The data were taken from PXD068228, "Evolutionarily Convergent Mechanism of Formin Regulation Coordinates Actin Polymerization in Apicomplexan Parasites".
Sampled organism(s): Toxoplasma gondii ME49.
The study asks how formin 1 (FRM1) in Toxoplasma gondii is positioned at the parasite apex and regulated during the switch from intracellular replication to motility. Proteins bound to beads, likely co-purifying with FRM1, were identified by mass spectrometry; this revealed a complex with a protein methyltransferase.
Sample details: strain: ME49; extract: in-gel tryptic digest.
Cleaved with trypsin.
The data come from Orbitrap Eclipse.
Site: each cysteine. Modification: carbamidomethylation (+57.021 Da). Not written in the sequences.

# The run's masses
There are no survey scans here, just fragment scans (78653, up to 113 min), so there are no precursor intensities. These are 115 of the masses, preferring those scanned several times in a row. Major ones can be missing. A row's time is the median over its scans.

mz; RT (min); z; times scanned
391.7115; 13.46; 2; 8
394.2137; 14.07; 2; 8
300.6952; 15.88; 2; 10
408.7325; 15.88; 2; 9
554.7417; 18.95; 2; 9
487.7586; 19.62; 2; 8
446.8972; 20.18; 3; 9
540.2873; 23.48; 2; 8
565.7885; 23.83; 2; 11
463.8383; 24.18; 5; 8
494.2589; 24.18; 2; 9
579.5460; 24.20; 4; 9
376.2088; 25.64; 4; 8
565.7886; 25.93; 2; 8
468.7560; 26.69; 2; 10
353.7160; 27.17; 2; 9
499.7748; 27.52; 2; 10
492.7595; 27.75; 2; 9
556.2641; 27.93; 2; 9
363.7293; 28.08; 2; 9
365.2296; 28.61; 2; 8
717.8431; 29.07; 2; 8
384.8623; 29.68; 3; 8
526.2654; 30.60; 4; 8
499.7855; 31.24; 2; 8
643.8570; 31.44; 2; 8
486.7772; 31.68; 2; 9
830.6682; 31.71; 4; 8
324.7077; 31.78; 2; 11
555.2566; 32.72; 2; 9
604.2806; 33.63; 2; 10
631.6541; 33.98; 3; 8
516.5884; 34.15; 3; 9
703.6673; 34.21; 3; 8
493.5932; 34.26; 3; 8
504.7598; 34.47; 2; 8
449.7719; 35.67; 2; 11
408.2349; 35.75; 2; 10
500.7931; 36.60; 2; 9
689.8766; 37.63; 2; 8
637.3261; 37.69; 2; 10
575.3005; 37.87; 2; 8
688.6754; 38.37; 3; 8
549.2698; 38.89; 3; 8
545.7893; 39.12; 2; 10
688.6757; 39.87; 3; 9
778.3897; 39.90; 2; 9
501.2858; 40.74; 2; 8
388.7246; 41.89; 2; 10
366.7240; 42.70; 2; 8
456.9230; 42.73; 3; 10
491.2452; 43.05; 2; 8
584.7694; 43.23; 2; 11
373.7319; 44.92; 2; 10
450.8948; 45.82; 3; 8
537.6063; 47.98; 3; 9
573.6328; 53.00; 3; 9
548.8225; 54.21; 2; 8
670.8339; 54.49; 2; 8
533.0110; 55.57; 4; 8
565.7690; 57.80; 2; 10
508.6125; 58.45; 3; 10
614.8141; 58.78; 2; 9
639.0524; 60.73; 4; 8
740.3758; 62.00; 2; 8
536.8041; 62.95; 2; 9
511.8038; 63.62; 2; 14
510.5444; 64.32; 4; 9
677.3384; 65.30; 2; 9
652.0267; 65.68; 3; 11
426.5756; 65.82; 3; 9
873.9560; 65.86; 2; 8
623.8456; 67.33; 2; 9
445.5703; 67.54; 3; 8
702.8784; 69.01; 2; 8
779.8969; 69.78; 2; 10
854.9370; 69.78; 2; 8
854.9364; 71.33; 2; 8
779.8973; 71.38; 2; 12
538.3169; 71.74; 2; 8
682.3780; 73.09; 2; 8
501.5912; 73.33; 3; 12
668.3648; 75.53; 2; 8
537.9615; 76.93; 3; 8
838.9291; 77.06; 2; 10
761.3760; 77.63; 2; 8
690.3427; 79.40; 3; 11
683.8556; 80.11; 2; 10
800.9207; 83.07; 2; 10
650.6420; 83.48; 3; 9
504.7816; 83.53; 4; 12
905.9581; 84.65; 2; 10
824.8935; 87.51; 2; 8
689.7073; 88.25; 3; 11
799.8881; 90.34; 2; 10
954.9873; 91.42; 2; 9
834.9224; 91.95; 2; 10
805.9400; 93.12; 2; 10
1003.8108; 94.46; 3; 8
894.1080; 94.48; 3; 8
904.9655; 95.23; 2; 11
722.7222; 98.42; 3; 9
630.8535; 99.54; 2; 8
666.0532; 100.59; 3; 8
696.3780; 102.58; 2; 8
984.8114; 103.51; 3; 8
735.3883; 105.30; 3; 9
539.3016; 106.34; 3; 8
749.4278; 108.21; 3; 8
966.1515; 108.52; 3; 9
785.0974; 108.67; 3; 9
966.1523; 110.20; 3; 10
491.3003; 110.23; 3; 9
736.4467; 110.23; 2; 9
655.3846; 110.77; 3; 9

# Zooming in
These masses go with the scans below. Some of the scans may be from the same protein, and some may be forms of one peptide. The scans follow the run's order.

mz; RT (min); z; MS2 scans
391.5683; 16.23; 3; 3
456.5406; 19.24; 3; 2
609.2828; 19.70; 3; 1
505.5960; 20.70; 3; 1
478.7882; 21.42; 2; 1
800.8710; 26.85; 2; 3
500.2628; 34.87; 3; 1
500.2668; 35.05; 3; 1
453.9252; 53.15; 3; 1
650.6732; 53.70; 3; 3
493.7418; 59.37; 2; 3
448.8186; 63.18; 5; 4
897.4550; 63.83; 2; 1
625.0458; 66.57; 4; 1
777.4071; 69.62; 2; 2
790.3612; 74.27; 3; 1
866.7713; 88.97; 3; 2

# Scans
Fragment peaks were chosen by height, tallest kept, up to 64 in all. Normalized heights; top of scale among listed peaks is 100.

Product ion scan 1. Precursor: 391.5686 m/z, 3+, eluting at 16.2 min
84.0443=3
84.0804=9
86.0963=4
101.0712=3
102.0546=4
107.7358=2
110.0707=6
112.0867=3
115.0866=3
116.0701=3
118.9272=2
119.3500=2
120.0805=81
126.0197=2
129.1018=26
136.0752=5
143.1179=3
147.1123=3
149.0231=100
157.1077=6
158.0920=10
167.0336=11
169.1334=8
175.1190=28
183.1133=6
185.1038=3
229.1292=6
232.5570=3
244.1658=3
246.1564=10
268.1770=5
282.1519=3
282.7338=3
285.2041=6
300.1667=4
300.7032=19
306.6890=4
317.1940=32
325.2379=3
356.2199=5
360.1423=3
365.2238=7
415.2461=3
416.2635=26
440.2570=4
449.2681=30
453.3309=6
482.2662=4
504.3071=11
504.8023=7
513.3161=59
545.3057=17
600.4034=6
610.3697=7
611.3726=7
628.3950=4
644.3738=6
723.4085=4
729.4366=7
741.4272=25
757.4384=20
Assigned peaks: imm(E-H2O) 84.0443, imm(K-NH3) 84.0804, imm(E) 102.0546, imm(R-NH3) 112.0867, imm(F) 120.0805, y1-H2O 157.1077, y1-NH3 158.0920, y1 175.1190, y2-NH3 229.1292, y2 246.1564, internal KR 285.2041, y3-NH3 300.1667, y3 317.1940, b3-NH3 415.2461, y4 416.2635, y8++ 449.2681, y9-H2O++ 504.3071, y9-NH3++ 504.8023, y9++ 513.3161, y5 545.3057, a5 600.4034, b5-NH3 611.3726, b5 628.3950, y6 644.3738, y7 741.4272, b6 757.4384
Top candidate: FKRPVEVAAR
Reliability: confident

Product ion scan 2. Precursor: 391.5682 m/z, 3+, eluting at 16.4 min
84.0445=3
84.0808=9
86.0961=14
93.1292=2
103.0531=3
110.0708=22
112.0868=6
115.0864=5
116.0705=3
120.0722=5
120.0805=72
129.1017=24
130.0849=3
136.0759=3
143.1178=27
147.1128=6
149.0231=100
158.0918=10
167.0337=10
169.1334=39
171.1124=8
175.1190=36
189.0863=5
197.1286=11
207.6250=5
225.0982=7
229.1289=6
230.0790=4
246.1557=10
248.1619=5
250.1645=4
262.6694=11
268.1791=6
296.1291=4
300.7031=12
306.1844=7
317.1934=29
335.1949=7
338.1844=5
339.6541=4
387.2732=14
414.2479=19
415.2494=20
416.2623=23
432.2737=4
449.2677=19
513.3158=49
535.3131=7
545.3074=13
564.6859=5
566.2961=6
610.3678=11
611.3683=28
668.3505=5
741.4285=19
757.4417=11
The same precursor as scan 1 and at about the same time. Shared peaks include scan 1's y1, y2, y3, y4, y5, y7, y8++ and y9++.
Assigned peaks: imm(E-H2O) 84.0445, imm(K-NH3) 84.0808, imm(R-NH3) 112.0868, imm(F) 120.0805, internal VA-CO 143.1178, y1-NH3 158.0918, internal PV-CO 169.1334, internal VA 171.1124, y1 175.1190, internal PV 197.1286, y2-NH3 229.1289, y2 246.1557, b5-NH3++ 306.1844, y3 317.1934, b3-NH3 415.2494, y4 416.2623, b3 432.2737, y8++ 449.2677, y9++ 513.3158, y5 545.3074, b5-NH3 611.3683, y7 741.4285, b6 757.4417
Top candidate: FKRPVEVAAR
Reliability: confident

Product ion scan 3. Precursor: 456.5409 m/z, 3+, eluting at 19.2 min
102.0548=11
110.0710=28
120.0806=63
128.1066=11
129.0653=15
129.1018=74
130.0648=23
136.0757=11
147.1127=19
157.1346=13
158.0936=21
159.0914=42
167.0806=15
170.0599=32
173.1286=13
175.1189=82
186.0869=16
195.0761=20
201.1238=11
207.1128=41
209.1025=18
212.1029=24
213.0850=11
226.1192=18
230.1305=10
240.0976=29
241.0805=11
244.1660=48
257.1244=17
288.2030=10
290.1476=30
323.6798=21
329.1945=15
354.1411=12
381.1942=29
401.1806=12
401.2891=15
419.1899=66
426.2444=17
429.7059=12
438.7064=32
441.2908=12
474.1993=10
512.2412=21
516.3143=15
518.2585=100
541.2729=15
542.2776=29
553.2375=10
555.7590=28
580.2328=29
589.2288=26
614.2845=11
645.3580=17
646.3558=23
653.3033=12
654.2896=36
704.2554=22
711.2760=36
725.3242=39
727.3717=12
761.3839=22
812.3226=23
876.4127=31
Assigned peaks: imm(E) 102.0548, imm(F) 120.0806, y1-NH3 158.0936, y1 175.1189, b2-H2O 240.0976, b2-NH3 241.0805, y2 290.1476, y5++ 323.6798, y6++ 381.1942, y3-H2O 401.1806, y3 419.1899, y7-H2O++ 429.7059, y7++ 438.7064, b4-H2O 474.1993, y8++ 512.2412, y4 518.2585, y9++ 555.7590, b5-H2O 589.2288, y5 646.3558, b6-H2O 704.2554, y6 761.3839, y7 876.4127
Top candidate: QESFDDKVEDR
Reliability: confident

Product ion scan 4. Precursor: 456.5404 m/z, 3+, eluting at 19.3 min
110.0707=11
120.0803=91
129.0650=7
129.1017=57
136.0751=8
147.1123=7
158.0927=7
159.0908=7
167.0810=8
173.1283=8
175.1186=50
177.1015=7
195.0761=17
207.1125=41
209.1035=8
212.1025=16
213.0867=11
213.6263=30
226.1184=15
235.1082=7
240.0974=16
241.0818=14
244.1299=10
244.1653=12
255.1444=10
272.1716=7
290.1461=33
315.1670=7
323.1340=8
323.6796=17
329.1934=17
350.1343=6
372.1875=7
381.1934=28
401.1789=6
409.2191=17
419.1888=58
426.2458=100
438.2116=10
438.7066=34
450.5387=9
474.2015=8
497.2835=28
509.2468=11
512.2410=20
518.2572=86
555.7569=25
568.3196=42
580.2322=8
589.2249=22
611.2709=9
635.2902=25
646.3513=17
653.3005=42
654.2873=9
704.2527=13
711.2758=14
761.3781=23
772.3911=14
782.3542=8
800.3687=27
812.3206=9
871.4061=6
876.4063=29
The same precursor as scan 3 and at about the same time. The peaks in common include scan 3's y5, y5++, y6, y6++, y7, y7++, y8++ and y9++.
Assigned peaks: imm(F) 120.0803, y1-NH3 158.0927, y1 175.1186, internal SF-CO 207.1125, internal SF 235.1082, b2-H2O 240.0974, b2-NH3 241.0818, internal DK 244.1299, y2 290.1461, y5-NH3++ 315.1670, y5++ 323.6796, internal SFD 350.1343, y6-H2O++ 372.1875, y6++ 381.1934, y3-H2O 401.1789, y3 419.1888, y7++ 438.7066, parent-H2O+++ 450.5387, b4-H2O 474.2015, y8++ 512.2410, y4 518.2572, y9++ 555.7569, b5-H2O 589.2249, y10-H2O++ 611.2709, y5 646.3513, b6-H2O 704.2527, y6 761.3781, y7 876.4063
Top candidate: QESFDDKVEDR
Reliability: confident

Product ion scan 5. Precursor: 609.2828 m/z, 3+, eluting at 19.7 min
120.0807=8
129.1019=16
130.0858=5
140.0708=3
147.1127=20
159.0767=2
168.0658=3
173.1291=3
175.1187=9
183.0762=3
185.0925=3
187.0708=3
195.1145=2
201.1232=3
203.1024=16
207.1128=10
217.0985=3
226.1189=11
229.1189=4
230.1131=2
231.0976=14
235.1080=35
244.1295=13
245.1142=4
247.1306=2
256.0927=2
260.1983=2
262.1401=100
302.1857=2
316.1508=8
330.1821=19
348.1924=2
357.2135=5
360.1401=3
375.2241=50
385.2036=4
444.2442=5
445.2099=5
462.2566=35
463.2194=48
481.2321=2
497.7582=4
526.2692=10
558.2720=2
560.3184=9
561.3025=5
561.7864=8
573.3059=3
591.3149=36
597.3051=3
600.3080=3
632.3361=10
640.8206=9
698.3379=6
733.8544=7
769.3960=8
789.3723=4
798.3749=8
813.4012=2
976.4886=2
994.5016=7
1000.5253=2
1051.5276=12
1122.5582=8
Assigned peaks: y1 175.1187, a2 203.1024, internal AGP 226.1189, internal SAA 230.1131, b2 231.0976, b3 360.1401, y7++ 385.2036, y9++ 497.7582, y10++ 526.2692, y5 561.3025, y11++ 561.7864, y12++ 597.3051, y6 632.3361, y13++ 640.8206, y14++ 698.3379, y15++ 733.8544, y7 769.3960, y16-H2O++ 789.3723, y16++ 798.3749, y9-H2O 976.4886, y9 994.5016, y10 1051.5276, y11 1122.5582
Top candidate: TEEADSAAGPQHASLADR
Reliability: confident

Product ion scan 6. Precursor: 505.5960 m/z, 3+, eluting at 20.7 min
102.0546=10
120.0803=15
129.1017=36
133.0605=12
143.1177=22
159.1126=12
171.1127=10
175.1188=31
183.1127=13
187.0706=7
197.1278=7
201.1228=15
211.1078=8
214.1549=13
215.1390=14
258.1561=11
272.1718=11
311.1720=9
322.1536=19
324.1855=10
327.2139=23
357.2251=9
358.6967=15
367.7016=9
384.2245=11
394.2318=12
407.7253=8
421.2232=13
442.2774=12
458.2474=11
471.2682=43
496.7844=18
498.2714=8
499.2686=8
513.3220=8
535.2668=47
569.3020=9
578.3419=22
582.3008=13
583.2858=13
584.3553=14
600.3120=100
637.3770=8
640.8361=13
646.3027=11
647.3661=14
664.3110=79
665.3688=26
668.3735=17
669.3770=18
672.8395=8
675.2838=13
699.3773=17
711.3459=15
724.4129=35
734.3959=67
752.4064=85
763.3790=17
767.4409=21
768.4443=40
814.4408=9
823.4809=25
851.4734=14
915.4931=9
Assigned peaks: imm(E) 102.0546, a2 143.1177, b2 171.1127, y1 175.1188, y2-CH4SO 258.1561, y2 322.1536, b7-H2O++ 324.1855, b3 327.2139, y3-CH4SO 357.2251, b8-H2O++ 367.7016, y3 421.2232, y4-CH4SO 471.2682, y4 535.2668, b6 578.3419, y5-CH4SO 600.3120, a7 637.3770, y12-CH4SO++ 640.8361, y5-H2O 646.3027, b7-H2O 647.3661, y5 664.3110, b7 665.3688, y12++ 672.8395, y6-CH4SO 699.3773, a8 724.4129, b8-H2O 734.3959, b8 752.4064, y6 763.3790, a9 823.4809, b9 851.4734
Top candidate: AVRPPGSSVENVM[Oxidation]R
Reliability: confident
Probable co-eluting peptide: IKVVAPPER/2 at m/z 504.81, with y4 498.2714, y5 569.3020, y6 668.3735, y7 767.4409

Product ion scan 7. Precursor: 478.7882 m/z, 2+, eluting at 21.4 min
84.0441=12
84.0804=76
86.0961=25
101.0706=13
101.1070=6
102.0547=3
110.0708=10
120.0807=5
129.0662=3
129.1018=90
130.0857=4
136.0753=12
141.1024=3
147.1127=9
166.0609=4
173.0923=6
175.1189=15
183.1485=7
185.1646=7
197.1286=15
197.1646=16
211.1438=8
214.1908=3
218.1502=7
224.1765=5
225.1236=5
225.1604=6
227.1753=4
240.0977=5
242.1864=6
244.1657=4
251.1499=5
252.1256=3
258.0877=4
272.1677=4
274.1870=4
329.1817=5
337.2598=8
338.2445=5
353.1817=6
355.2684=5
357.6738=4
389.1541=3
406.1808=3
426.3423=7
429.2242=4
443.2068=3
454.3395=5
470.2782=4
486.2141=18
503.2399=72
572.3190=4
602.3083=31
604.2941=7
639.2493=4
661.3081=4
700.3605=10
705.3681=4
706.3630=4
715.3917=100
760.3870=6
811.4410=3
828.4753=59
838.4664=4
Assigned peaks: imm(K-NH3) 84.0804, imm(L/I) 86.0961, a1 101.1070, y1 175.1189, internal VP 197.1286, a2 214.1908, b2-H2O 224.1765, b2-NH3 225.1604, internal LL 227.1753, b2 242.1864, y4++ 252.1256, b3-H2O 337.2598, b3-NH3 338.2445, b3 355.2684, a4 426.3423, b4 454.3395, parent-NH3++ 470.2782, y4-NH3 486.2141, y4 503.2399, y5 602.3083, y6 715.3917, y7 828.4753
Top candidate: KLLVPCAR
Reliability: confident

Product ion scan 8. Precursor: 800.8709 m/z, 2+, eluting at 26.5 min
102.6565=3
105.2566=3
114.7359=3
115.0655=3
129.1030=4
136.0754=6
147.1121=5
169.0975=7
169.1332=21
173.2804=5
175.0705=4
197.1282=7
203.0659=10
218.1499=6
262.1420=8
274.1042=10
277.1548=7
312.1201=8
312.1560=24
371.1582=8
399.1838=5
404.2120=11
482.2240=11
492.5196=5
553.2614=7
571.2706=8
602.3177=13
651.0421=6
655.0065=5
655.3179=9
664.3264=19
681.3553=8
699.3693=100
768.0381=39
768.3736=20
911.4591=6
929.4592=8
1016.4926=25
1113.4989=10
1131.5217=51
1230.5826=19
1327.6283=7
Assigned peaks: y1-H2O 129.1030, y1 147.1121, internal AP 169.0975, internal PV-CO 169.1332, a2 175.0705, internal PV 197.1282, b2 203.0659, y2 218.1499, b3 274.1042, internal PVD 312.1560, b4 371.1582, y4 404.2120, internal PPTGE 482.2240, internal PPTGEA 553.2614, y6 602.3177, y13-H2O++ 655.3179, y13++ 664.3264, y7-H2O 681.3553, y7 699.3693, y9-H2O 911.4591, y9 929.4592, y10 1016.4926, y11-H2O 1113.4989, y11 1131.5217, y12 1230.5826, y13 1327.6283
Top candidate: SDAPVDSETPPTGEAK
Reliability: confident

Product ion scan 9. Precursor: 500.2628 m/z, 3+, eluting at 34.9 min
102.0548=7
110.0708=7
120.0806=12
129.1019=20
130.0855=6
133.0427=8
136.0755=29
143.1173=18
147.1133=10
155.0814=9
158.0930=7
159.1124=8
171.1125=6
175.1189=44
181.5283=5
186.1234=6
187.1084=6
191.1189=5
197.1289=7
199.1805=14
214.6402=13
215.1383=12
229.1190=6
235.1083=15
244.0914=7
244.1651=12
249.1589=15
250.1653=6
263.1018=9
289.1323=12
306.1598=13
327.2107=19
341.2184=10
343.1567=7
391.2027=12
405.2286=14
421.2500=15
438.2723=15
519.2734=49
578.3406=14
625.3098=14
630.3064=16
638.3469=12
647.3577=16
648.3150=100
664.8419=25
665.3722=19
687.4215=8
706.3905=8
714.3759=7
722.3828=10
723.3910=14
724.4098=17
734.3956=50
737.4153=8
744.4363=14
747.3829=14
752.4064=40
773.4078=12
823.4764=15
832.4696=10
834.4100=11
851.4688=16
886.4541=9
Relative to scan 6, this peptide measures about 16.00 Da lighter. The peaks in common include scan 6's b2, b3, b6, b7, b8, b9 and y1. Moved by the same mass: scan 6's y2 to 306.1598, y3 to 405.2286, y4 to 519.2734, y5 to 648.3150, y6 to 747.3829.
Assigned peaks: imm(E) 102.0548, a2 143.1173, internal PG 155.0814, y1-NH3 158.0930, internal SV-CO 159.1124, b2 171.1125, y1 175.1189, internal SV 187.1084, internal VE 229.1190, internal EN 244.0914, y2-NH3 289.1323, y2 306.1598, b3 327.2107, y3 405.2286, y4 519.2734, b6 578.3406, y5-H2O 630.3064, b7-H2O 647.3577, y5 648.3150, y12++ 664.8419, b7 665.3722, y13++ 714.3759, a8 724.4098, b8-H2O 734.3956, y6 747.3829, b8 752.4064, a9 823.4764, y7 834.4100, b9 851.4688
Top candidate: AVRPPGSSVENVMR
Reliability: confident

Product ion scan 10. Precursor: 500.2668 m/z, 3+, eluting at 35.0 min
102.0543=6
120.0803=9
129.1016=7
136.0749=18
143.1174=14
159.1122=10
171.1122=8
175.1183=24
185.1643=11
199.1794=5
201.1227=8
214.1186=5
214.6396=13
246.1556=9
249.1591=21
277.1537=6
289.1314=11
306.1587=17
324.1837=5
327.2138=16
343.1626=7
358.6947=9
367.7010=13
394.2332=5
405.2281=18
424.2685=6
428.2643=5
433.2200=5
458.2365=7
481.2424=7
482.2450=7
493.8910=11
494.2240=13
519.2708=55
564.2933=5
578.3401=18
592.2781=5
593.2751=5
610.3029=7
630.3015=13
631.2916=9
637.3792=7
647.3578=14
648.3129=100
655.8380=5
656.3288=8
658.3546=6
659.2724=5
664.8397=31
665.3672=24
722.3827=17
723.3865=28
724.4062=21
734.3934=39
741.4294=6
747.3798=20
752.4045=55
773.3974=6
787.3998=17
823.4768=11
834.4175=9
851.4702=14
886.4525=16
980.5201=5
Same precursor as scan 9 and at about the same time. Recurring here: that scan's y1, y2, y3, y4, y5, y6, y7 and y12++.
Assigned peaks: imm(E) 102.0543, a2 143.1174, b2 171.1122, y1 175.1183, internal NV 214.1186, y2-NH3 289.1314, y2 306.1587, b7-H2O++ 324.1837, b3 327.2138, internal VEN 343.1626, b8-H2O++ 367.7010, y3 405.2281, b4 424.2685, b10-NH3++ 482.2450, y4 519.2708, b6 578.3401, y5-H2O 630.3015, y5-NH3 631.2916, a7 637.3792, b7-H2O 647.3578, y5 648.3129, y12-H2O++ 655.8380, y12-NH3++ 656.3288, y12++ 664.8397, b7 665.3672, a8 724.4062, b8-H2O 734.3934, y6 747.3798, b8 752.4045, a9 823.4768, y7 834.4175, b9 851.4702, b10 980.5201
Top candidate: AVRPPGSSVENVMR
Reliability: confident

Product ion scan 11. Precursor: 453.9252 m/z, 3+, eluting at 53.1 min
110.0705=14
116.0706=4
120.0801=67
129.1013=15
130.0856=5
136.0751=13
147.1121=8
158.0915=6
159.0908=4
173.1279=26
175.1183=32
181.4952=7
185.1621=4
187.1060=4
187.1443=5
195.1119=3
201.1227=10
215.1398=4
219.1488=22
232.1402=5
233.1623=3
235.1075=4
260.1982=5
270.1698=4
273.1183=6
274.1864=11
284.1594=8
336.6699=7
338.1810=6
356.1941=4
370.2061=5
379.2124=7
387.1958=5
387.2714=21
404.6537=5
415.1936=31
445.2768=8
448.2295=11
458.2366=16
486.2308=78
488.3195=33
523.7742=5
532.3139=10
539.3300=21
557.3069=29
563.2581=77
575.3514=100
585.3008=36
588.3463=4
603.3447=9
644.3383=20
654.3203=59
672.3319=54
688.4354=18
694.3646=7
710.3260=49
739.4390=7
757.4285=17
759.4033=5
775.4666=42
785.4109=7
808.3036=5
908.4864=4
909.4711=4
Assigned peaks: y1-NH3 158.0915, internal SL-CO 173.1279, y1 175.1183, internal VS 187.1060, internal TL-CO 187.1443, internal SL 201.1227, internal TL 215.1398, b4-NH3++ 235.1075, y2 274.1864, b6++ 336.6699, a3 387.1958, y3 387.2714, b3 415.1936, a4 458.2366, b4 486.2308, y4 488.3195, a5 557.3069, y5 575.3514, b5 585.3008, a6 644.3383, b6-H2O 654.3203, b6 672.3319, y6 688.4354, y7 775.4666, b7 785.4109
Top candidate: REEAVSLSTLVR
Reliability: confident

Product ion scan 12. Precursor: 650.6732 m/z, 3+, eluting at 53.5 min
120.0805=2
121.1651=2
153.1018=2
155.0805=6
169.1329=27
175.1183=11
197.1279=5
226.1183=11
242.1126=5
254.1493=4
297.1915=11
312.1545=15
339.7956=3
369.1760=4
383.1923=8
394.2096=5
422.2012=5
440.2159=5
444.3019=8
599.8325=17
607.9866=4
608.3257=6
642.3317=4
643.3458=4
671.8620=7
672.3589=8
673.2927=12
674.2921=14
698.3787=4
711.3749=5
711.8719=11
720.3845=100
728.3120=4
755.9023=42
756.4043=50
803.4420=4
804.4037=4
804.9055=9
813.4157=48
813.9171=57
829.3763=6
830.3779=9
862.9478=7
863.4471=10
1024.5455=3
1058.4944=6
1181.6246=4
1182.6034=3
Assigned peaks: internal GP 155.0805, internal PV-CO 169.1329, y1 175.1183, internal PV 197.1279, b3 226.1183, internal PGS 242.1126, internal GPV 254.1493, internal PVD 312.1545, internal GPVD 369.1760, internal PVDA 383.1923, b5-H2O 422.2012, b5 440.2159, y3 444.3019, y11++ 599.8325, y18+++ 607.9866, y18+++ M+1 608.3257, y12++ 643.3458, y13++ 671.8620, y13++ M+1 672.3589, y14-H2O++ 711.3749, y14-NH3++ 711.8719, y14++ 720.3845, y15++ 755.9023, y15++ M+1 756.4043, y16-H2O++ 804.4037, y16-NH3++ 804.9055, y16++ 813.4157, y16++ M+1 813.9171, y17++ 862.9478, y17++ M+1 863.4471, y11-NH3 1181.6246
Top candidate: AGPVDAPGSPGVETVGDLRR
Reliability: probable

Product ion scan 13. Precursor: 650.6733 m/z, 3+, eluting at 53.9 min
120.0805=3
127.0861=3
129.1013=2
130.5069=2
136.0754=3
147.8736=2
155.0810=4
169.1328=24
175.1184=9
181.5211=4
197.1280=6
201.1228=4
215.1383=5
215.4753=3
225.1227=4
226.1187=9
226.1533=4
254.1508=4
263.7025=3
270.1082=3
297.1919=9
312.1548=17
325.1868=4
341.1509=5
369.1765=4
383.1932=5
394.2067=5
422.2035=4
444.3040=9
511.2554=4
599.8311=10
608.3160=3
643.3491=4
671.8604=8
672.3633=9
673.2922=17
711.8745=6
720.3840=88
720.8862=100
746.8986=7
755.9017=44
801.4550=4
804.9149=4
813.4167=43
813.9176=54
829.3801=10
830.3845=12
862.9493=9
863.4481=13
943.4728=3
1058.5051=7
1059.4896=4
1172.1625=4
Same precursor as scan 12 and at about the same time. Shared peaks include scan 12's y3, y11++, y12++, y13++, y14++, y15++, y16++ and y17++.
Assigned peaks: internal GP-CO 127.0861, internal GP 155.0810, internal PV-CO 169.1328, y1 175.1184, internal PV 197.1280, internal TV 201.1228, b3 226.1187, internal GPV 254.1508, a4 297.1919, internal PVD 312.1548, b4 325.1868, internal GPVD 369.1765, internal PVDA 383.1932, b5-H2O 422.2035, y3 444.3040, b6 511.2554, y11++ 599.8311, y12++ 643.3491, y13++ 671.8604, y13++ M+1 672.3633, y14-NH3++ 711.8745, y14++ 720.3840, y14++ M+1 720.8862, y15-H2O++ 746.8986, y15++ 755.9017, y16++ 813.4167, y16++ M+1 813.9176, y17++ 862.9493, y17++ M+1 863.4481
Top candidate: AGPVDAPGSPGVETVGDLRR
Reliability: probable

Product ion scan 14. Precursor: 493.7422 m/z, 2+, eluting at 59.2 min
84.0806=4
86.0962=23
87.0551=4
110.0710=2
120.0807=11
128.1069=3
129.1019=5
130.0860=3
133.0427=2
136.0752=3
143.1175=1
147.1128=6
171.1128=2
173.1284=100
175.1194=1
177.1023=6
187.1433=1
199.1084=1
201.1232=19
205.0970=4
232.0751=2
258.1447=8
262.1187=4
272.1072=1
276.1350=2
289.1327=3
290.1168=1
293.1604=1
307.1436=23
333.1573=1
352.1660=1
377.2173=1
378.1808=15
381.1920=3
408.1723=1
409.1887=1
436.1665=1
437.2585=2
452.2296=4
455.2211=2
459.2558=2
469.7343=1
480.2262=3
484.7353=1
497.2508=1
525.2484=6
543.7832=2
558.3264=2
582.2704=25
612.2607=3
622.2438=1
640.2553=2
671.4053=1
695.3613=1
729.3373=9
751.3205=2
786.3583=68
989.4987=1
Assigned peaks: imm(K-NH3) 84.0806, imm(L/I) 86.0962, imm(F) 120.0807, y1-H2O 129.1019, y1-NH3 130.0860, imm(C(cam)) 133.0427, internal LG-CO 143.1175, y1 147.1128, internal LG 171.1128, a2 173.1284, internal GF-CO 177.1023, b2 201.1232, internal GF 205.0970, internal AC 232.0751, b3 258.1447, internal GFG 262.1187, internal GFA 276.1350, y2-H2O 289.1327, y2-NH3 290.1168, y2 307.1436, internal FGF 352.1660, y3 378.1808, internal GFGF 409.1887, internal GFAC 436.1665, parent-H2O++ 484.7353, y4 525.2484, y5 582.2704, y6 729.3373, y7 786.3583
Top candidate: SLGFGFACK
Reliability: confident

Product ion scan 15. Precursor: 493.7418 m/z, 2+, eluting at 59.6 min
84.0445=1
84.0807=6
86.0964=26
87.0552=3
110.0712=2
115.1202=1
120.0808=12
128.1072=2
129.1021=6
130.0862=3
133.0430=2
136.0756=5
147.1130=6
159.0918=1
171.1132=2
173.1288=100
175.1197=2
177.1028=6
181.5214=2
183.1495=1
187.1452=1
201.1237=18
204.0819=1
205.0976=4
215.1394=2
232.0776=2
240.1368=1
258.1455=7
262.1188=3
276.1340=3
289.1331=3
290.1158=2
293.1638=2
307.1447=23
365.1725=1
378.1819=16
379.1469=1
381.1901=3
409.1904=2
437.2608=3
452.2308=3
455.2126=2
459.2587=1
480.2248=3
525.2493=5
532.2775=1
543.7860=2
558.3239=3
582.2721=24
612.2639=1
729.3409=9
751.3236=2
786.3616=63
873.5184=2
The same precursor as scan 14 and at about the same time. Recurring here: that scan's b3, y1, y2, y3, y4, y5, y6 and y7.
Assigned peaks: imm(K-NH3) 84.0807, imm(L/I) 86.0964, imm(F) 120.0808, y1-H2O 129.1021, y1-NH3 130.0862, imm(C(cam)) 133.0430, y1 147.1130, internal LG 171.1132, a2 173.1288, internal GF-CO 177.1028, b2 201.1237, internal AC-CO 204.0819, internal GF 205.0976, internal AC 232.0776, b3-H2O 240.1368, b3 258.1455, internal GFG 262.1188, internal GFA 276.1340, y2-H2O 289.1331, y2-NH3 290.1158, y2 307.1447, y6++ 365.1725, y3 378.1819, internal FAC 379.1469, internal GFGF 409.1904, y4 525.2493, y5 582.2721, y6 729.3409, y7 786.3616
Top candidate: SLGFGFACK
Reliability: confident

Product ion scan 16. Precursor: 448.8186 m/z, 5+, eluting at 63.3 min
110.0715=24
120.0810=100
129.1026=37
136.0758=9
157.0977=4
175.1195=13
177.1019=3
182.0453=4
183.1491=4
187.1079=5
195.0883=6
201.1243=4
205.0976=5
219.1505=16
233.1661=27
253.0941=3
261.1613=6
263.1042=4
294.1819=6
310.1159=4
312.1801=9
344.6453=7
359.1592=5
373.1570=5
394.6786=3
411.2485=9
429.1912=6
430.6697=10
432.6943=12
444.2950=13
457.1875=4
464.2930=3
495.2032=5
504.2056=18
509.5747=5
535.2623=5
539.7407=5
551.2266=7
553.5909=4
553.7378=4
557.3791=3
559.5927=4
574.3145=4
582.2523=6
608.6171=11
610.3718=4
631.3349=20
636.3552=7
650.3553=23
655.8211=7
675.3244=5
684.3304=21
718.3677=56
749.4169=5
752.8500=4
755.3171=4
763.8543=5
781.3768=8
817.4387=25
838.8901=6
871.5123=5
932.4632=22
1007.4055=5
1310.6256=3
Assigned peaks: imm(H) 110.0715, imm(F) 120.0810, internal GV-CO 129.1026, imm(Y) 136.0758, internal GV 157.0977, y1 175.1195, internal FG-CO 177.1019, internal VS 187.1079, internal GH 195.0883, internal FG 205.0976, a2 233.1661, internal HD 253.0941, b2 261.1613, internal FD 263.1042, internal DGH 310.1159, y2 312.1801, internal DVSG 359.1592, y3 411.2485, internal FDGH 457.1875, y9++ 535.2623, y16+++ 559.5927, y4 574.3145, y17+++ 608.6171, y5 631.3349, y12++ 655.8211, y13-H2O++ 675.3244, y13++ 684.3304, y6 718.3677, y14++ 752.8500, y15++ 781.3768, y7 817.4387, y16++ 838.8901, y8 932.4632, y12 1310.6256
Top candidate: LFGVFDGHGPSGHDVSGYVHR
Reliability: confident

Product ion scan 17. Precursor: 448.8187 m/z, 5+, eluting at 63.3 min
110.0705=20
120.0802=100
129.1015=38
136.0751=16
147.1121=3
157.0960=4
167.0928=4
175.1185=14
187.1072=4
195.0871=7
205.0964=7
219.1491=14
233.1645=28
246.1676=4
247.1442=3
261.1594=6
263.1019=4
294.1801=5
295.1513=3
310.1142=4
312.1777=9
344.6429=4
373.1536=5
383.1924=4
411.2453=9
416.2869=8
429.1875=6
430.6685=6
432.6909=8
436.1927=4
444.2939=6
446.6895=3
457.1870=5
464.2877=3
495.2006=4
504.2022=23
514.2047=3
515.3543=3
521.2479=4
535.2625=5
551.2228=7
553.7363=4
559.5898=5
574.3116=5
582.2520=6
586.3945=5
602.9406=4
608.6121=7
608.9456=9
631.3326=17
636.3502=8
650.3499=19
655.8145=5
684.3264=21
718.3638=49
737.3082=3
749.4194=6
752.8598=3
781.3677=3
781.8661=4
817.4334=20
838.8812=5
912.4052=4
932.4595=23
Same precursor as scan 16 and at about the same time. The peaks in common include scan 16's y9++, y12++, y13++, y14++, y15++, y16++, y16+++ and y17+++.
Assigned peaks: imm(H) 110.0705, imm(F) 120.0802, internal GV-CO 129.1015, imm(Y) 136.0751, internal GV 157.0960, internal GH-CO 167.0928, y1 175.1185, internal VS 187.1072, internal GH 195.0871, internal FG 205.0964, internal VF-CO 219.1491, a2 233.1645, internal VF 247.1442, b2 261.1594, internal FD 263.1019, y2-NH3 295.1513, internal DGH 310.1142, y2 312.1777, y3 411.2453, internal FDGH 457.1870, y15+++ 521.2479, y9++ 535.2625, y16+++ 559.5898, y4 574.3116, y17+++ 608.6121, y17+++ M+1 608.9456, y5 631.3326, y12++ 655.8145, y13++ 684.3264, y6 718.3638, y14++ 752.8598, y15++ 781.3677, y15++ M+1 781.8661, y7 817.4334, y16++ 838.8812, y8 932.4595
Top candidate: LFGVFDGHGPSGHDVSGYVHR
Reliability: confident

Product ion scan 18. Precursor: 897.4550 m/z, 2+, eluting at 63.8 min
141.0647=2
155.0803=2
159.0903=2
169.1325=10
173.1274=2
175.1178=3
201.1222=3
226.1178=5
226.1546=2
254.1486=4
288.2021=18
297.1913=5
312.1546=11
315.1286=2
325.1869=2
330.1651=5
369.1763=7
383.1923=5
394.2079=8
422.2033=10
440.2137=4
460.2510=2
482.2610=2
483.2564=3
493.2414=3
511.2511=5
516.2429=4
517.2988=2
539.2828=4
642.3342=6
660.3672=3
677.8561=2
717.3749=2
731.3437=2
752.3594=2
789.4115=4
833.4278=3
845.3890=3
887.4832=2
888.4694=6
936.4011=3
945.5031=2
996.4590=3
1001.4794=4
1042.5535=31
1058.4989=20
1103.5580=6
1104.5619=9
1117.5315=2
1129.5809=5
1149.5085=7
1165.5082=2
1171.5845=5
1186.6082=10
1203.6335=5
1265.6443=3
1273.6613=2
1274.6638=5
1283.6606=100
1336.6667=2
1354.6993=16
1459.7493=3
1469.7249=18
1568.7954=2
Relative to scan 12, this peptide measures about 156.10 Da lighter. Recurring here: scan 12's b3, b5 and y1. Moved by the same mass, divided by the ion's charge: that scan's y3 to 288.2021 (y2 here), y14++ to 642.3342 (y13++ here), y15++ to 677.8561 (y14++ here).
Assigned peaks: internal GP 155.0803, internal TV-CO 173.1274, y1 175.1178, internal TV 201.1222, b3 226.1178, internal GPV 254.1486, y2 288.2021, a4 297.1913, internal PVD 312.1546, b4 325.1869, internal VET 330.1651, internal GPVD 369.1763, internal PVDA 383.1923, b5-H2O 422.2033, b5 440.2137, y4 460.2510, a6 483.2564, b6-H2O 493.2414, b6 511.2511, y13++ 642.3342, y6 660.3672, y14++ 677.8561, b9 752.3594, y7 789.4115, y17++ 833.4278, y9 945.5031, y10 1042.5535, y11 1129.5809, y12 1186.6082, y13-H2O 1265.6443, y13 1283.6606, y14 1354.6993, y15 1469.7249, y16 1568.7954
Top candidate: AGPVDAPGSPGVETVGDLR
Reliability: confident
Probable co-eluting peptide: SSCGGAAVSEGLAELQEK/2 at m/z 896.92, with y4 517.2988, y6 717.3749, y8 887.4832, y10 1103.5580, y12 1273.6613

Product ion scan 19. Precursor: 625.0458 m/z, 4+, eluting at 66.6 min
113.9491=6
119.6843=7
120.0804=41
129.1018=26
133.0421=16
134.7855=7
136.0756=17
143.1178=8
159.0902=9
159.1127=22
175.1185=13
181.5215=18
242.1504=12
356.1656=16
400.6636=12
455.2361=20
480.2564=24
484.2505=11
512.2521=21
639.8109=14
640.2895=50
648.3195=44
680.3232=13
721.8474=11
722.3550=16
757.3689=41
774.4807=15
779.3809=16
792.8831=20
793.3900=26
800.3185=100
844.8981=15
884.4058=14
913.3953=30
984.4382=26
Assigned peaks: imm(F) 120.0804, imm(C(cam)) 133.0421, y1 175.1185, y6++ 400.6636, y4 480.2564, b12-NH3++ 639.8109, y5 640.2895, b12++ 648.3195, b13++ 721.8474, b13++ M+1 722.3550, b14++ 757.3689, b15++ 792.8831, b15++ M+1 793.3900, y6 800.3185, y7 913.3953, y8 984.4382
Top candidate: KGLKPDSPNQDDFAALCCSAFR
Reliability: probable

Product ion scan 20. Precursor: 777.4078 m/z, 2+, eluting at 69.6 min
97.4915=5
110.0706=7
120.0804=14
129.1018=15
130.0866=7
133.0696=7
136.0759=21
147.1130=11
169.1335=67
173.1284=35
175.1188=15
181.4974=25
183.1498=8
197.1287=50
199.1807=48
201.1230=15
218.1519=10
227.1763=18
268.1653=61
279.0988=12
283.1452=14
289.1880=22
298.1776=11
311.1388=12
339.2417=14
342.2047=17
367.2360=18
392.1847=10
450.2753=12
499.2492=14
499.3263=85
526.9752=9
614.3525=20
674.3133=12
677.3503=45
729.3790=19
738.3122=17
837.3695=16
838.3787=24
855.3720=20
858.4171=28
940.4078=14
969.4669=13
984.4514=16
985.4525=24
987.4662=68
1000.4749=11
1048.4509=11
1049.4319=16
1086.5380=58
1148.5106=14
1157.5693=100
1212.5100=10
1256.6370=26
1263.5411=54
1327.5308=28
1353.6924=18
Assigned peaks: y1-H2O 129.1018, y1-NH3 130.0866, y1 147.1130, internal PV-CO 169.1335, a2 173.1284, internal PV 197.1287, b2 201.1230, y2 218.1519, internal PVA 268.1653, y3 289.1880, b3 298.1776, internal PVAV 367.2360, b5-H2O 450.2753, y5 499.3263, y6 614.3525, y13++ 677.3503, y7 729.3790, y8 858.4171, y9-H2O 969.4669, y9 987.4662, y10 1086.5380, y11 1157.5693, y12 1256.6370, y13 1353.6924
Top candidate: SLPVAVEEDDPIAAK
Reliability: confident

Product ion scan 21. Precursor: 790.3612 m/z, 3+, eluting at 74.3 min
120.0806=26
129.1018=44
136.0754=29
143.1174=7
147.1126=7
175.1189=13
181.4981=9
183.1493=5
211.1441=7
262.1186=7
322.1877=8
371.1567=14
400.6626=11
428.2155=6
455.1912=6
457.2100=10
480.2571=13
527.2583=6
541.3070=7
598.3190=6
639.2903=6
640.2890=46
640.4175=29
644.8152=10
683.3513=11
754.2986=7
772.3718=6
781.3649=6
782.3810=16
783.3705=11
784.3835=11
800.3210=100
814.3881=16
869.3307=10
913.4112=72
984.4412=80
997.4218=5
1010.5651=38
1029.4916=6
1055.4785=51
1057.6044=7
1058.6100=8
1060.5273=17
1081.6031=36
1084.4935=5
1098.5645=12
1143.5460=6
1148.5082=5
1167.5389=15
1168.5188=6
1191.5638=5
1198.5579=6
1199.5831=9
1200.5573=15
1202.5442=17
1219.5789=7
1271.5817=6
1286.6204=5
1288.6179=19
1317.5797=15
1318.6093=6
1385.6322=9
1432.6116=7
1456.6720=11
Relative to scan 19, the neutral mass is about 128.09 Da lighter. Recurring here: scan 19's y1, y4, y5, y6, y6++, y7 and y8.
Assigned peaks: imm(F) 120.0806, a2 143.1174, y1 175.1189, y2 322.1877, y6++ 400.6626, internal KPDS 428.2155, internal PNQD 455.1912, y7++ 457.2100, y4 480.2571, b6 598.3190, y5 640.2890, y6 800.3210, y7 913.4112, y8 984.4412, y9 1055.4785, b11 1167.5389, y10 1202.5442, y11 1317.5797, b13 1385.6322, y12 1432.6116, b14 1456.6720
Top candidate: GLKPDSPNQDDFAALCCSAFR
Reliability: confident

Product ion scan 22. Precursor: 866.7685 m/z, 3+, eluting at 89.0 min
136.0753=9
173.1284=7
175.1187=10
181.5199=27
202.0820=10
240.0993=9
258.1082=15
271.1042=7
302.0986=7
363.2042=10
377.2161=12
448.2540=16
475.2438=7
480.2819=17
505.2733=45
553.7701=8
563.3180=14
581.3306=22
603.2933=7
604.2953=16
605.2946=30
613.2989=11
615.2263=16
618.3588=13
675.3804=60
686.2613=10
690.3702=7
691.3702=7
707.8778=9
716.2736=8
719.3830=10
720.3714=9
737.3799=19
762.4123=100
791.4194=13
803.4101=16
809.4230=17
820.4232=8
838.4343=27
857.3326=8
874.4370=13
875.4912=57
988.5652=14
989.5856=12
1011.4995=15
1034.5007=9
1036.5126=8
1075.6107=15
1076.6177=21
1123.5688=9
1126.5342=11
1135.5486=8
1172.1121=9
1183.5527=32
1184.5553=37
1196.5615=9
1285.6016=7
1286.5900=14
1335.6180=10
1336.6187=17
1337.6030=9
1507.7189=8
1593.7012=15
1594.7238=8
Assigned peaks: y1 175.1187, b2-H2O 240.0993, b2 258.1082, internal ADD 302.0986, y3 377.2161, y4 448.2540, internal PPSVV 480.2819, y5 505.2733, internal PPSVVT 581.3306, internal PSEADD 615.2263, y6 618.3588, y7 675.3804, b7-H2O 719.3830, b7 737.3799, y8 762.4123, b8-H2O 820.4232, b8 838.4343, y9 875.4912, y10 988.5652, y11 1075.6107, y11 M+1 1076.6177, b13 1337.6030, b16-NH3 1593.7012
Top candidate: EQPPSVVTPSEADDASLLSGLGATTR
Reliability: confident

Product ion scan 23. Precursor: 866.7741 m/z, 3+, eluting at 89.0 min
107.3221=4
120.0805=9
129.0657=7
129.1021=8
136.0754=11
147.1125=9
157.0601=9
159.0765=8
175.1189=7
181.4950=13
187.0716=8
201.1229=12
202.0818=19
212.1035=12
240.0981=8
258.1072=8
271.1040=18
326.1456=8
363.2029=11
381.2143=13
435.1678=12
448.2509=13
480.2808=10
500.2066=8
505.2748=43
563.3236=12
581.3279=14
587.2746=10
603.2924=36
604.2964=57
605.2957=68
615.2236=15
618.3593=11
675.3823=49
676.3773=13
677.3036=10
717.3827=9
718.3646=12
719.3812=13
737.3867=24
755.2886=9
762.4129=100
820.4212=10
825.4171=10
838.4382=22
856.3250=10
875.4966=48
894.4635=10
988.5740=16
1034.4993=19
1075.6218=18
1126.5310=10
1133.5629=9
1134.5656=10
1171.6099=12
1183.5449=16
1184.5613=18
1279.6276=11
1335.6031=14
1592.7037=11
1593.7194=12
The same precursor as scan 22 and at about the same time. Recurring here: scan 22's y4, y5, y6, y7, y8, y9, y10 and y11.
Assigned peaks: internal GA 129.0657, internal AS 159.0765, y1 175.1189, internal AD 187.0716, internal VT 201.1229, b2-H2O 240.0981, b2 258.1072, internal PPSV 381.2143, y4 448.2509, internal PPSVV 480.2808, y5 505.2748, internal PPSVVT 581.3279, internal PSEADD 615.2236, y6 618.3593, y7 675.3823, b7-H2O 719.3812, b7 737.3867, y8 762.4129, b8-H2O 820.4212, b8 838.4382, y9 875.4966, y10 988.5740, y11 1075.6218, b11-H2O 1133.5629, b11-H2O M+1 1134.5656, b16-H2O 1592.7037, b16-NH3 1593.7194
Top candidate: EQPPSVVTPSEADDASLLSGLGATTR
Reliability: probable

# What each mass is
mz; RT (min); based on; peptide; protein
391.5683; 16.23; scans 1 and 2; FKRPVEVAAR; PP2C, putative (S8GP58)
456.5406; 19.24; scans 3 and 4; QESFDDKVEDR; PP2C, putative (S8GP58)
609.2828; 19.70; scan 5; TEEADSAAGPQHASLADR; PP2C, putative (S8GP58)
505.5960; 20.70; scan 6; AVRPPGSSVENVM[Oxidation]R; PP2C, putative (S8GP58)
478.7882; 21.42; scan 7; KLLVPCAR; PP2C, putative (S8GP58)
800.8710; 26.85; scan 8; SDAPVDSETPPTGEAK; PP2C, putative (S8GP58)
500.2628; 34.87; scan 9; AVRPPGSSVENVMR; PP2C, putative (S8GP58)
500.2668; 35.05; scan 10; AVRPPGSSVENVMR; PP2C, putative (S8GP58)
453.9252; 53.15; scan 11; REEAVSLSTLVR; PP2C, putative (S8GP58)
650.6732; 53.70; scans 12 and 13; AGPVDAPGSPGVETVGDLRR; PP2C, putative (S8GP58)
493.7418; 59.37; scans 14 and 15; SLGFGFACK; PP2C, putative (S8GP58)
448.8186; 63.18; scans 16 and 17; LFGVFDGHGPSGHDVSGYVHR; PP2C, putative (S8GP58)
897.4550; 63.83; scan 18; AGPVDAPGSPGVETVGDLR; PP2C, putative (S8GP58)
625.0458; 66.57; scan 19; KGLKPDSPNQDDFAALCCSAFR; PP2C, putative (S8GP58)
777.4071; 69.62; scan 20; SLPVAVEEDDPIAAK; PP2C, putative (S8GP58)
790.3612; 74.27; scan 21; GLKPDSPNQDDFAALCCSAFR; PP2C, putative (S8GP58)
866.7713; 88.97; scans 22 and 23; EQPPSVVTPSEADDASLLSGLGATTR; PP2C, putative (S8GP58)

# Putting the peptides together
- Scans 1, 2, 3, 4, 5, 6, 7, 8, 9, 10, 11, 12, 13, 14, 15, 16, 17, 18, 19, 20, 21, 22 and 23: 15 peptides of PP2C, putative (TGME49_281580, S8GP58). These scans cover residues 37-52, 91-110, 123-150, 187-198, 263-277, 284-309, 316-323 and 369-445 of its 673 residues.